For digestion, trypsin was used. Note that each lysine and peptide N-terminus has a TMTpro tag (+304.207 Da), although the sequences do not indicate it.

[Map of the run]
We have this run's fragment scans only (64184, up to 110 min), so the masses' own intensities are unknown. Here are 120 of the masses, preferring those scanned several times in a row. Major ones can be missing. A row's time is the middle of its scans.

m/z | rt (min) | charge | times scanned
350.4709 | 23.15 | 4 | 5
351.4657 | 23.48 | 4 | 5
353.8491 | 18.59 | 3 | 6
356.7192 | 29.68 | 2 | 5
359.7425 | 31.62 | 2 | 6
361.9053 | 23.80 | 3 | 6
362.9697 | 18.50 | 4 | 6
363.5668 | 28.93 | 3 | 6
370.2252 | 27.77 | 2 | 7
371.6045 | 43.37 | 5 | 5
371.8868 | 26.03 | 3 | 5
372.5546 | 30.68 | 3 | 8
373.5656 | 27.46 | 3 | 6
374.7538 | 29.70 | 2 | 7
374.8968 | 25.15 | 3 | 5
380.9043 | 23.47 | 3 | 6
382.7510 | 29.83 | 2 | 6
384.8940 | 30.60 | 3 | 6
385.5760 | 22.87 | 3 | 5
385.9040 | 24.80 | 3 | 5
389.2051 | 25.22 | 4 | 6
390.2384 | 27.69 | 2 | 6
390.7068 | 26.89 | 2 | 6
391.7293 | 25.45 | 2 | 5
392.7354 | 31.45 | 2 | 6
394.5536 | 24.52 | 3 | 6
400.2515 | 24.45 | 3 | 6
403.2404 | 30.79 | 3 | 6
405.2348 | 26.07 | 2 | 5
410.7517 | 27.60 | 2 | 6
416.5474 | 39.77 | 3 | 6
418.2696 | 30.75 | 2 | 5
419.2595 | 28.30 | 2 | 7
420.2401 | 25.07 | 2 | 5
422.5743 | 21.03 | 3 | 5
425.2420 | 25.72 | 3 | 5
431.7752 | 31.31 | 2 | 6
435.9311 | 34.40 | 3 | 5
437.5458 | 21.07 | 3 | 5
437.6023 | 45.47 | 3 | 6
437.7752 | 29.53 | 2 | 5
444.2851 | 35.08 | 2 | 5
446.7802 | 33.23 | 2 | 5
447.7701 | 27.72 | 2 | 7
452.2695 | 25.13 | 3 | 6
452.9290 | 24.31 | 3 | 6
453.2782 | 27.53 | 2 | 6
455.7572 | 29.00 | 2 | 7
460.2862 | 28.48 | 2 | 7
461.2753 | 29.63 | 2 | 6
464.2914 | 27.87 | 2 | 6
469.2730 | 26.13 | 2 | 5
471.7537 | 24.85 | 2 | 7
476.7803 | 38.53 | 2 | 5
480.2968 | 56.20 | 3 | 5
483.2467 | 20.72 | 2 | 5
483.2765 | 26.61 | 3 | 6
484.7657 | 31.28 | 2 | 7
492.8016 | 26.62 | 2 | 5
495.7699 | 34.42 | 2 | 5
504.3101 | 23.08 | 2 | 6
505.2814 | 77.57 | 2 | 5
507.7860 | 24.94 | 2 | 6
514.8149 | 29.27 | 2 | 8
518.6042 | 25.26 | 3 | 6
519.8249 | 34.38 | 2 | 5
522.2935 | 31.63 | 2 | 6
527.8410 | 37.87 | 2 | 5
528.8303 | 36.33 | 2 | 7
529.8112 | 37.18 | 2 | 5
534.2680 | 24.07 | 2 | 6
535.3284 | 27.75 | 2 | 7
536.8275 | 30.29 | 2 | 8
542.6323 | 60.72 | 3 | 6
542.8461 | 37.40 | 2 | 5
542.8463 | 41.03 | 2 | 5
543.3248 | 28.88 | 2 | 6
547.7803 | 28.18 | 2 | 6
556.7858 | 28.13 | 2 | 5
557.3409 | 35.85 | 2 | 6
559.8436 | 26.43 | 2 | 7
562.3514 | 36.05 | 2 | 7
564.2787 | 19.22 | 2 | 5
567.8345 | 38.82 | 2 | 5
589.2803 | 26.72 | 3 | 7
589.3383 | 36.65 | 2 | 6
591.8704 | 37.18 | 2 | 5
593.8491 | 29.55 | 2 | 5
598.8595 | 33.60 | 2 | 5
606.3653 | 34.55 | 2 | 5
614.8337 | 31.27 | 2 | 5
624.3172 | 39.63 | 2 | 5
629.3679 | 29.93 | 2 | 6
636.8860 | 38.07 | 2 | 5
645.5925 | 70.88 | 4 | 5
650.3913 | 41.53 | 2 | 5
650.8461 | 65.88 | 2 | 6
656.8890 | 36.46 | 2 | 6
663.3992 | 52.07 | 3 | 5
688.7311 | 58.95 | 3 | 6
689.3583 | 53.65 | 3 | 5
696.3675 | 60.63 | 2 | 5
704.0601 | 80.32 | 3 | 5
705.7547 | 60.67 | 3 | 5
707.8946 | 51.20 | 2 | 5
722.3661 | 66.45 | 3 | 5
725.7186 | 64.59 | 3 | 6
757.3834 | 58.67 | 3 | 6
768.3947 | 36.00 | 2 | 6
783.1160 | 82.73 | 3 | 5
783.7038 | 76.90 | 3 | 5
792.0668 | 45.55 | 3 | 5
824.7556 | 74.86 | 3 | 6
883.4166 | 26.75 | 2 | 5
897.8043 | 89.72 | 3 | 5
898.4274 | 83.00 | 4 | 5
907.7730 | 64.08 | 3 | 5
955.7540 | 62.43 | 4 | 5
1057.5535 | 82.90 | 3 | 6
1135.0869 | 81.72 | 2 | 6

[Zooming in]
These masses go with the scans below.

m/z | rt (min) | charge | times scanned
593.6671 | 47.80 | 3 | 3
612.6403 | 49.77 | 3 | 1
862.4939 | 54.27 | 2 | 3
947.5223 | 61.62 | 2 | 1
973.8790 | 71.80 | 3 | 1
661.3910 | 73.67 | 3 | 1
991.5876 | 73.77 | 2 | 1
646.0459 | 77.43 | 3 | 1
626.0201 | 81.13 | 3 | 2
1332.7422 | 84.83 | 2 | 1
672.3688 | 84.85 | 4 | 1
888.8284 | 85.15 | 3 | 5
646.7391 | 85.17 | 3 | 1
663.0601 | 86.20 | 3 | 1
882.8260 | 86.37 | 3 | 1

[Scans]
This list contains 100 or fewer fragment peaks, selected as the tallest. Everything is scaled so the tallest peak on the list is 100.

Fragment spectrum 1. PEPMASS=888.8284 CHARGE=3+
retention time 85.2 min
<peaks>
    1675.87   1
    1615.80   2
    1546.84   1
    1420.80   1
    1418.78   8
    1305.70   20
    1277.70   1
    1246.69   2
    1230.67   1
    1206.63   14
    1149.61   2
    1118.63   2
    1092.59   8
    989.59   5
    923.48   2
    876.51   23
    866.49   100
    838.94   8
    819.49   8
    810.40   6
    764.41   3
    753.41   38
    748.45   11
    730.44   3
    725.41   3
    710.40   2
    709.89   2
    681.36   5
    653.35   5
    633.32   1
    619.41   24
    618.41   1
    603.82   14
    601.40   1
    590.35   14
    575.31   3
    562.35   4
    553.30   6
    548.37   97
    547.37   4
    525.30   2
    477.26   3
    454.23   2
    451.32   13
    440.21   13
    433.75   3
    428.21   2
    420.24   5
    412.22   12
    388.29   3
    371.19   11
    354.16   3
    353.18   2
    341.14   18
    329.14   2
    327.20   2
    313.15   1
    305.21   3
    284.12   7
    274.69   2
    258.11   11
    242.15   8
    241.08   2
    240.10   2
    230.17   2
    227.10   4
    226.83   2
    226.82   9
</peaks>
Proposed peptides:
1) DGIYLPEGGVIQEIGAEAPK | 99%
Peak annotations:
227.10,PE internal
240.10,QE-H2O internal
242.15,IQ internal
258.11,QE internal
274.69,y2++
284.12,PEG internal
305.21,whole tag
327.20,GGVI internal
329.14,GAEA internal
341.14,PEGG internal
353.18,IQE-H2O internal
371.19,IQE internal
420.24,b1
428.21,QEIG internal
440.21,PEGGV internal
451.32,y1
477.26,b2
548.37,y2
553.30,PEGGVI internal
562.35,a3
590.35,b3
601.40,y3-H2O
619.41,y3
725.41,a4
730.44,y4-H2O
748.45,y4
753.41,b4
819.49,y5
866.49,b5
876.51,y6
989.59,y7
1092.59,b7
1118.63,y8
1149.61,b8
1206.63,b9
1246.69,y9
1277.70,a10
1305.70,b10
1418.78,b11
1546.84,b12
1675.87,b13

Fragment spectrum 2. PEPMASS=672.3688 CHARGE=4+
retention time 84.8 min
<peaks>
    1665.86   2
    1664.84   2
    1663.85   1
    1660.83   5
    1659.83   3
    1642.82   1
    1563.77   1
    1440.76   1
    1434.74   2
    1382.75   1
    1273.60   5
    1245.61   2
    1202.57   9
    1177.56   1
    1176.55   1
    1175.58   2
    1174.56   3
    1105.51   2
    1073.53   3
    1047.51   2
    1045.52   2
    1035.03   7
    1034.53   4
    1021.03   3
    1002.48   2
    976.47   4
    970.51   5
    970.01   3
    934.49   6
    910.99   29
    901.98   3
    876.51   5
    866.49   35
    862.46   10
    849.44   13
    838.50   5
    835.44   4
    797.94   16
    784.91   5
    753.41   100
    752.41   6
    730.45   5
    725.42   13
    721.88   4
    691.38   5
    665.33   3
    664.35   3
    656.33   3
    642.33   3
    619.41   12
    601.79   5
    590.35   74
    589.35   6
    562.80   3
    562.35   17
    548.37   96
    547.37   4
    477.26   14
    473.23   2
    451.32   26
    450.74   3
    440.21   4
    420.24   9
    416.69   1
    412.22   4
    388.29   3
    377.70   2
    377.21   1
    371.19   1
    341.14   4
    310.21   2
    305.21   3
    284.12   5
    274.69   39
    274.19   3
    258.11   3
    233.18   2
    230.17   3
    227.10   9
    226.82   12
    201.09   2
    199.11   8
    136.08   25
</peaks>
Proposed peptides: not identified

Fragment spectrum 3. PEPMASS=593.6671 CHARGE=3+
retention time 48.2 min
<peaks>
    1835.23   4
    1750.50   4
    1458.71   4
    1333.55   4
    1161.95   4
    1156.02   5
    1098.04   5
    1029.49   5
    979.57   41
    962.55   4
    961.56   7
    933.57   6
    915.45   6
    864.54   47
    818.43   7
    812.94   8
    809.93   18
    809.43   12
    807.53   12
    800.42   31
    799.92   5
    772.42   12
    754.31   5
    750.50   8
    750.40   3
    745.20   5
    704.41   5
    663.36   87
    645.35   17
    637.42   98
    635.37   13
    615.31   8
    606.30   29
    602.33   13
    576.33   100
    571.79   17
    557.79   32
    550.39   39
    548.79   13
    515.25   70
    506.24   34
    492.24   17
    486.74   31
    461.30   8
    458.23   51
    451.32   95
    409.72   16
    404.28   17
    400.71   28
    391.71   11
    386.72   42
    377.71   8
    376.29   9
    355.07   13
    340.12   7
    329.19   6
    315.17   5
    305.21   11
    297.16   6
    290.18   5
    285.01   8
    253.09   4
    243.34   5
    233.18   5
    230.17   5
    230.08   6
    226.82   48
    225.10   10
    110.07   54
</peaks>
Proposed peptides:
1) VGDSHN(deam)GGISVK | 99%
Peak annotations:
110.07,immonium H
225.10,SH internal
230.08,N(deam)GG internal
253.09,HN(deam) internal
305.21,whole tag
315.17,GGIS internal
340.12,DSH internal
376.29,a1
391.71,b5-H2O++
400.71,b5++
404.28,b1
451.32,y1
458.23,b6++
461.30,b2
486.74,b7++
506.24,b8-H2O++
515.25,b8++
550.39,y2
571.79,b9++
576.33,b3
602.33,y9++
606.30,b10-H2O++
615.31,b10++
635.37,a4
637.42,y3
645.35,b4-H2O
663.36,b4
750.50,y4
772.42,a5
800.42,b5
807.53,y5
864.54,y6
915.45,b6
961.56,y7-H2O
962.55,y7-NH3
979.57,y7
1029.49,b8

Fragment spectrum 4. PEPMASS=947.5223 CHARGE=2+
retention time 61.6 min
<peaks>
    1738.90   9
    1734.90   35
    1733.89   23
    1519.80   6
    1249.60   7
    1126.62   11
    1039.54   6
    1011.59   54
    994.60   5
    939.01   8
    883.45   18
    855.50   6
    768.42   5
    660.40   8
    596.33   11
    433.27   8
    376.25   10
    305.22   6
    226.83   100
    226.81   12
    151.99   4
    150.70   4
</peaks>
Proposed peptides:
1) AGYTAN(deam)GVPANISVVR | 90%
Peak annotations:
305.22,whole tag
376.25,b1
433.27,b2
596.33,b3
768.42,b5
855.50,y8
883.45,b6
939.01,precursor-NH3++
1011.59,y10
1039.54,b8
1126.62,y11

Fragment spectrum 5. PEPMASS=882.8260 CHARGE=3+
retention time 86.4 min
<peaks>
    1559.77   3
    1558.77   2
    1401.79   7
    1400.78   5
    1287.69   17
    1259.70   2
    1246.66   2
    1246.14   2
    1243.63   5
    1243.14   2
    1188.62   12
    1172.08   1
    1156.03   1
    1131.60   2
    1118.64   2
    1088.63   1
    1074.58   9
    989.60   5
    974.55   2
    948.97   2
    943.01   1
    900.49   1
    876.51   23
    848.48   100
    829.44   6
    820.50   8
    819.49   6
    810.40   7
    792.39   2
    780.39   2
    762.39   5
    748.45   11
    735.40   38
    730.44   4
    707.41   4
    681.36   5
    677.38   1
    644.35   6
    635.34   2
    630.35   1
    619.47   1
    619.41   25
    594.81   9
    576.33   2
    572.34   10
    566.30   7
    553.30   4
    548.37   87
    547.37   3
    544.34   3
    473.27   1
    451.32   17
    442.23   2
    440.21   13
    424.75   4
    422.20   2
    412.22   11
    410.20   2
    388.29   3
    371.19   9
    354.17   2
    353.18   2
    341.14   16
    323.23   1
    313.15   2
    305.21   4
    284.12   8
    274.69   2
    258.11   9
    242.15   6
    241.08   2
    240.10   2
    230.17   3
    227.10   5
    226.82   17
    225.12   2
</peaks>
Relative to scan 1, the neutral mass is about 18.01 Da lighter. The peaks in common include scan 1's y2, y2++, y3, y4, y5, y6, y7 and y8. Shifted by that mass: that scan's b3 to 572.34, b4 to 735.40, b5 to 848.48, b7 to 1074.58, b8 to 1131.60.
Proposed peptides:
1) D(-h2o)GIYLPEGGVIQEIGAEAPK | 85%
2) anything else | 15%
Peak annotations:
227.10,PE internal
240.10,QE-H2O internal
242.15,IQ internal
258.11,QE internal
274.69,y2++
284.12,PEG internal
305.21,whole tag
341.14,PEGG internal
353.18,IQE-H2O internal
371.19,IQE internal
440.21,PEGGV internal
451.32,y1
544.34,a3
548.37,y2
553.30,PEGGVI internal
572.34,b3
619.41,y3
707.41,a4
730.44,y4-H2O
735.40,b4
748.45,y4
819.49,y5
848.48,b5
876.51,y6
989.60,y7
1074.58,b7
1118.64,y8
1131.60,b8
1188.62,b9
1259.70,a10
1287.69,b10
1400.78,b11
1401.79,b11 isotope

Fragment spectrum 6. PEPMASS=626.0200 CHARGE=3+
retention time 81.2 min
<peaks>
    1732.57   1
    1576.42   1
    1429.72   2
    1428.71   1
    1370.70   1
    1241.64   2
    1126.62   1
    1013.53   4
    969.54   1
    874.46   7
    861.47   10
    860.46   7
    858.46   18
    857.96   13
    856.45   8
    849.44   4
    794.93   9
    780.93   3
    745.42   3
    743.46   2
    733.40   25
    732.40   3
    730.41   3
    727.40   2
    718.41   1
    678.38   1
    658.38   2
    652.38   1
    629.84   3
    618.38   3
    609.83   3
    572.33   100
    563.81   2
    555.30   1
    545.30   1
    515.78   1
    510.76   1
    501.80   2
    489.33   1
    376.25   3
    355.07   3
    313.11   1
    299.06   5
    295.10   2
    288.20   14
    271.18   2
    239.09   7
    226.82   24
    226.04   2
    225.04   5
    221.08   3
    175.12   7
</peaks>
Proposed peptides:
1) ALEDIRESIQELR | 99%
Peak annotations:
175.12,y1
271.18,y2-NH3
288.20,y2
376.25,b1
489.33,b2
501.80,b6++
515.78,y8++
545.30,y4
563.81,y9-NH3++
572.33,y9++
609.83,b8++
618.38,b3
629.84,y10++
658.38,y5
727.40,y6-H2O
730.41,b10++
733.40,b4
745.42,y6
794.93,b11++
856.45,y7-H2O
874.46,y7
1013.53,y8-NH3
1126.62,y9-NH3
1241.64,y10-NH3
1370.70,y11-NH3

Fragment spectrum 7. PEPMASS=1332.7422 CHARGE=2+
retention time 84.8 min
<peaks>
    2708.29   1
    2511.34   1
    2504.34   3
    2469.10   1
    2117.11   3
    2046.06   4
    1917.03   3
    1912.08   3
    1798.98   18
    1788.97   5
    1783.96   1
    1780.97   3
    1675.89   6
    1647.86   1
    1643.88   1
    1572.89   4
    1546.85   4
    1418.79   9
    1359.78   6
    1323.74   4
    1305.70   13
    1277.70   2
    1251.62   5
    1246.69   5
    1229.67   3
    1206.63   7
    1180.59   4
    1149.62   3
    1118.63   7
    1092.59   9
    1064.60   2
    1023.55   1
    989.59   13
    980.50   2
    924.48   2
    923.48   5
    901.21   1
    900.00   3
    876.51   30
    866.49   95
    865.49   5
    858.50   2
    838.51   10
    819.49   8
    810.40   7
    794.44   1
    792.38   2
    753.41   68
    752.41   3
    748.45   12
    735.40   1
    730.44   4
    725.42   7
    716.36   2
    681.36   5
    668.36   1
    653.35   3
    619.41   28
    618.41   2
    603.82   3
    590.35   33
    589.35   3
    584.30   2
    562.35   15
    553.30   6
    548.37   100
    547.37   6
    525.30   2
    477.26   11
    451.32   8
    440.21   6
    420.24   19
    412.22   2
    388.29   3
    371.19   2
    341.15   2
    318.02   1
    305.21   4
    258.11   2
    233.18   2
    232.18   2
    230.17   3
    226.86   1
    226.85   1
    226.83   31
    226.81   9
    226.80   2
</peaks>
Same neutral mass as scan 1, at another charge and at about the same time. Recurring here: that scan's y2, y3, y4, y5, y6, y7, y8 and y9.
Proposed peptides:
1) DGIYLPEGGVIQEIGAEAPK | 99%
Peak annotations:
258.11,QE internal
305.21,whole tag
341.15,PEGG internal
371.19,IQE internal
420.24,b1
440.21,PEGGV internal
451.32,y1
477.26,b2
548.37,y2
553.30,PEGGVI internal
562.35,a3
590.35,b3
619.41,y3
725.42,a4
730.44,y4-H2O
735.40,b4-H2O
748.45,y4
753.41,b4
819.49,y5
858.50,y6-H2O
866.49,b5
876.51,y6
900.00,y15++
989.59,y7
1064.60,a7
1092.59,b7
1118.63,y8
1149.62,b8
1206.63,b9
1229.67,y9-NH3
1246.69,y9
1277.70,a10
1305.70,b10
1323.74,precursor-H2O++
1359.78,y10
1418.79,b11
1546.85,b12
1572.89,y13
1675.89,b13
1780.97,y15-H2O
1788.97,b14
1798.98,y15
1912.08,y16
1917.03,b16
2046.06,b17
2117.11,b18

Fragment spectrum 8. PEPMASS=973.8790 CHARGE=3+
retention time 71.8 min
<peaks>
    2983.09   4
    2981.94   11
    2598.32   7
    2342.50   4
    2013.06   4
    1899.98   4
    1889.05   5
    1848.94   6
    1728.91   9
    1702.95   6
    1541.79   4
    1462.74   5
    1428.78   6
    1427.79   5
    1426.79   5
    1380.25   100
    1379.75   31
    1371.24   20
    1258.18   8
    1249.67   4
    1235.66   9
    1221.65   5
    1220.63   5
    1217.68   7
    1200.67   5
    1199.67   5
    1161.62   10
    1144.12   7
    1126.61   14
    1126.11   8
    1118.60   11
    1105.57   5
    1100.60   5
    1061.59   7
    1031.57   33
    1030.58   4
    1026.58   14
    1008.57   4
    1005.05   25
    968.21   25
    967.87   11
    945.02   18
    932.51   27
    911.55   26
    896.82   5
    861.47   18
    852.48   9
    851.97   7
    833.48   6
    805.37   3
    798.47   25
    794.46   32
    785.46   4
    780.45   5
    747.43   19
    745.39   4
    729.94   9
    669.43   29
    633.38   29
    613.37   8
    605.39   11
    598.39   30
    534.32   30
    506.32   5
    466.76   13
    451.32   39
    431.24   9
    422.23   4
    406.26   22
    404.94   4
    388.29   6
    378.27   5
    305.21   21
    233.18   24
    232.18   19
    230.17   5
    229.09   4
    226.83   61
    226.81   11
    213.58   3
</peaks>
Proposed peptides:
1) TQVNNAVSVDEKDIEAFK | 99%
Peak annotations:
229.09,NN internal
305.21,whole tag
378.27,a1
406.26,b1
451.32,y1
506.32,a2
534.32,b2
598.39,y2
605.39,a3
633.38,b3
669.43,y3
729.94,y7++
747.43,b4
780.45,y4-H2O
785.46,y8-H2O++
794.46,y8++
798.47,y4
833.48,a5
851.97,y9++
852.48,y9++ isotope
861.47,b5
911.55,y5
932.51,b6
945.02,y11++
967.87,precursor-H2O+++
968.21,precursor-NH3+++
1005.05,b13++
1008.57,y6-H2O
1026.58,y6
1031.57,b7
1061.59,b14++
1100.60,b8-H2O
1118.60,b8
1126.11,b15++
1126.61,b15++ isotope
1144.12,y15++
1161.62,b16++
1199.67,b9-H2O
1200.67,b9-H2O isotope
1217.68,b9
1702.95,y9
1889.05,y11

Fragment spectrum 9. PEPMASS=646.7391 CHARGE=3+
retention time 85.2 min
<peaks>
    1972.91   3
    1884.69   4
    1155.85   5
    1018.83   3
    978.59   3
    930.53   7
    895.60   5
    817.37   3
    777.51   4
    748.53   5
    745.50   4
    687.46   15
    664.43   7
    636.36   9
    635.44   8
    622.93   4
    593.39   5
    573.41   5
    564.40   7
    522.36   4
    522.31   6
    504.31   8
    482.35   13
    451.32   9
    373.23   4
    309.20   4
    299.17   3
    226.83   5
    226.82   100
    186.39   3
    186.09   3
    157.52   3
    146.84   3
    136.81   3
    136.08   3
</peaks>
Proposed peptides:
1) AQLQGQLFIALK | 99%
Peak annotations:
451.32,y1
504.31,b2
564.40,y2
635.44,y3
748.53,y4
895.60,y5
930.53,b6

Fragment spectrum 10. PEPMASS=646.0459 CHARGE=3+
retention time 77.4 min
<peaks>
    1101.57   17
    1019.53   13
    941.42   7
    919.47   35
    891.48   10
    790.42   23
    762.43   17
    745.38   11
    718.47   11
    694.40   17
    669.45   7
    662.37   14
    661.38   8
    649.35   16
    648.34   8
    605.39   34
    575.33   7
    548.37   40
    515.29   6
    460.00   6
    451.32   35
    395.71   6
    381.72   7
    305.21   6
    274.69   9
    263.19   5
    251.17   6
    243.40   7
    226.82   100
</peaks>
Proposed peptides:
1) Q(deam)IDQELSVLGPK | 50%
2) QIDQ(deam)ELSVLGPK | 45%
Same sequence; the site is what is uncertain.
Peak annotations (best match):
274.69,y2++
305.21,whole tag
451.32,y1
548.37,y2
605.39,y3
662.37,b3
718.47,y4
762.43,a4
790.42,b4
891.48,a5
919.47,b5
1101.57,b7-H2O

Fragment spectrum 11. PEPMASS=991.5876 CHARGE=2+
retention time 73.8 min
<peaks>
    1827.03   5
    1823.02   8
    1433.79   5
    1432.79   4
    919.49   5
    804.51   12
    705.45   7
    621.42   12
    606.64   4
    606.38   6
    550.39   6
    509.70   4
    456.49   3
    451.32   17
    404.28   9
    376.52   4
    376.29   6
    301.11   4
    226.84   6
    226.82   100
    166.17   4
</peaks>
Proposed peptides:
1) VTTVVIDDDVAVK | 99%
Peak annotations:
376.29,a1
404.28,b1
451.32,y1
550.39,y2
606.38,b3
621.42,y3
705.45,b4
804.51,b5
1432.79,b11
1433.79,b11 isotope

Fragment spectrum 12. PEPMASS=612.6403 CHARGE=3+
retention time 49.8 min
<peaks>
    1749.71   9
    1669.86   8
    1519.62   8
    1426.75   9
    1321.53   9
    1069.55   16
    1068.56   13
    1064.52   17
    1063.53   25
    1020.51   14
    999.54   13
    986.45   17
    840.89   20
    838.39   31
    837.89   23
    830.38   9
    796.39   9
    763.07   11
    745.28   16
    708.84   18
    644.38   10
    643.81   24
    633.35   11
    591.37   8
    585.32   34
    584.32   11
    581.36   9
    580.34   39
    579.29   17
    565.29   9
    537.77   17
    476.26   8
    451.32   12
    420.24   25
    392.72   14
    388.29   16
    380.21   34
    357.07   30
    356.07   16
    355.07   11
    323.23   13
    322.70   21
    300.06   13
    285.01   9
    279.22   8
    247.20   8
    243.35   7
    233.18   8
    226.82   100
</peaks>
Proposed peptides:
1) DVNEAEDDLERAR | 90%
Peak annotations:
322.70,y5++
380.21,y6++
420.24,b1
537.77,y9++
633.35,b3
644.38,y5
708.84,y12++
986.45,y8-NH3

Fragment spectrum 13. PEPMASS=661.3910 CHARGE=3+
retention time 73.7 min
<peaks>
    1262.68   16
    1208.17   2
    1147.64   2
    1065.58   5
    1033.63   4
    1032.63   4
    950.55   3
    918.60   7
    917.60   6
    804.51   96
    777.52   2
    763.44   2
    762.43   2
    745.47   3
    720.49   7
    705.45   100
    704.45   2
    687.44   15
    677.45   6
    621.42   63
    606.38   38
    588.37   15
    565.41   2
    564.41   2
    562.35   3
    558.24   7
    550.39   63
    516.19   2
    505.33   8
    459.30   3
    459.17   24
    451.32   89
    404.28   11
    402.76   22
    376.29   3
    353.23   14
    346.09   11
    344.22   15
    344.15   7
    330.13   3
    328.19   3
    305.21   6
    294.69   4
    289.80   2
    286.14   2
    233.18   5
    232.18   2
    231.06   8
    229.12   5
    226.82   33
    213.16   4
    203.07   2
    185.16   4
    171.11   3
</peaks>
The same neutral mass as scan 11, in a different charge state and at about the same time. Recurring here: that scan's b1, b3, b4, b5, y1, y2 and y3.
Proposed peptides:
1) VTTVVIDDDVAVK | 99%
Peak annotations:
171.11,VA internal
185.16,VI-CO internal
203.07,DD-CO internal
213.16,VI internal
229.12,ID internal
231.06,DD internal
286.14,DVA internal
305.21,whole tag
328.19,VID internal
330.13,DDV internal
344.15,IDD internal
346.09,DDD internal
376.29,a1
404.28,b1
451.32,y1
459.17,IDDD internal
505.33,b2
550.39,y2
588.37,b3-H2O
606.38,b3
621.42,y3
677.45,a4
687.44,b4-H2O
705.45,b4
720.49,y4
804.51,b5
917.60,b6
918.60,b6 isotope
950.55,y6
1032.63,b7
1033.63,b7 isotope
1065.58,y7
1147.64,b8
1262.68,b9

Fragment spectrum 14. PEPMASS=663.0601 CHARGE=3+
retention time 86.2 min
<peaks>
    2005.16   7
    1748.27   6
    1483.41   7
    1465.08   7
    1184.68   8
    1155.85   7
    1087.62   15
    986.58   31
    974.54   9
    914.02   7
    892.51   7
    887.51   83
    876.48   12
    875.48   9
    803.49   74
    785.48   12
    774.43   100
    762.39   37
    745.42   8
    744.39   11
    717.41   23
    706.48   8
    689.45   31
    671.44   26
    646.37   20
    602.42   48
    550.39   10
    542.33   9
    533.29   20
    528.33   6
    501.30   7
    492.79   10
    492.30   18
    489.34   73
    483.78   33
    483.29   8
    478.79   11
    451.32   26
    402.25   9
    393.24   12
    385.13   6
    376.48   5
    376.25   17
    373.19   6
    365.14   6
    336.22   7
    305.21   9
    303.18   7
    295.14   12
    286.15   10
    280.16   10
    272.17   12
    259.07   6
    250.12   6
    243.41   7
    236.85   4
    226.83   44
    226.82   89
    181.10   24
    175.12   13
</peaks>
Proposed peptides:
1) ALISNPTVIGAIMVQR | 99%
Peak annotations:
175.12,y1
286.15,y2-NH3
303.18,y2
305.21,whole tag
373.19,GAIM internal
376.25,b1
402.25,y3
489.34,b2
533.29,y4
602.42,b3
646.37,y5
671.44,b4-H2O
689.45,b4
717.41,y6
774.43,y7
785.48,b5-H2O
803.49,b5
887.51,y8
986.58,y9
1087.62,y10
1184.68,y11

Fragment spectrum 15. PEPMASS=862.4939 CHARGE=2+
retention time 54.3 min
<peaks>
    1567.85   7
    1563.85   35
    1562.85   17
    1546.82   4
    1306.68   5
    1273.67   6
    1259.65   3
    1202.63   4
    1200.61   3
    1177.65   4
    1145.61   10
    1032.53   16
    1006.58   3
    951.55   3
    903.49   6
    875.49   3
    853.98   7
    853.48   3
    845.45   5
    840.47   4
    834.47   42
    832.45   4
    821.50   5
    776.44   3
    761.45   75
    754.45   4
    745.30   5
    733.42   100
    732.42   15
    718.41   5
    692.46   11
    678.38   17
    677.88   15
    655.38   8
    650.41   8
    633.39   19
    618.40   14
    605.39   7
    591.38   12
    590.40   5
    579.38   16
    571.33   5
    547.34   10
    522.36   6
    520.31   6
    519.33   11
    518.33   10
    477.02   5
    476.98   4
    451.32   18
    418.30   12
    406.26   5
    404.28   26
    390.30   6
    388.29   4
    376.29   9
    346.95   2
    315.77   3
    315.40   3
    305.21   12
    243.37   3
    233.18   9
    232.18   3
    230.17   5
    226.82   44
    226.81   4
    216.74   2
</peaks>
Proposed peptides:
1) LEGNNAELGAK | 99%
Peak annotations:
305.21,whole tag
390.30,a1
418.30,b1
451.32,y1
522.36,y2
547.34,b2
579.38,y3
692.46,y4
718.41,b4
821.50,y5
832.45,b5
853.98,precursor-NH3++
875.49,a6
903.49,b6
1006.58,y7
1032.53,b7
1145.61,b8
1177.65,y9
1202.63,b9
1273.67,b10
1306.68,y10

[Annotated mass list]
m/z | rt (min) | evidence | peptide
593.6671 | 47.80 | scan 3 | VGDSHN(deam)GGISVK
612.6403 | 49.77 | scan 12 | DVNEAEDDLERAR
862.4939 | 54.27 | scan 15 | LEGNNAELGAK
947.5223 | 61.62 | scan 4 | AGYTAN(deam)GVPANISVVR
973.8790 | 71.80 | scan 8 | TQVNNAVSVDEKDIEAFK
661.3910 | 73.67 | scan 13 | VTTVVIDDDVAVK
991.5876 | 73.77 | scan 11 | VTTVVIDDDVAVK
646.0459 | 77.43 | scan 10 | Q(deam)IDQELSVLGPK (site uncertain)
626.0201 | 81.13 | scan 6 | ALEDIRESIQELR
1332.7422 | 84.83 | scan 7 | DGIYLPEGGVIQEIGAEAPK
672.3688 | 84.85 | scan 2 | unknown
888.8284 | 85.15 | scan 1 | DGIYLPEGGVIQEIGAEAPK
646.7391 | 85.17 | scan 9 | AQLQGQLFIALK
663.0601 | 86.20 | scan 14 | ALISNPTVIGAIMVQR
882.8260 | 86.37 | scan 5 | D(-h2o)GIYLPEGGVIQEIGAEAPK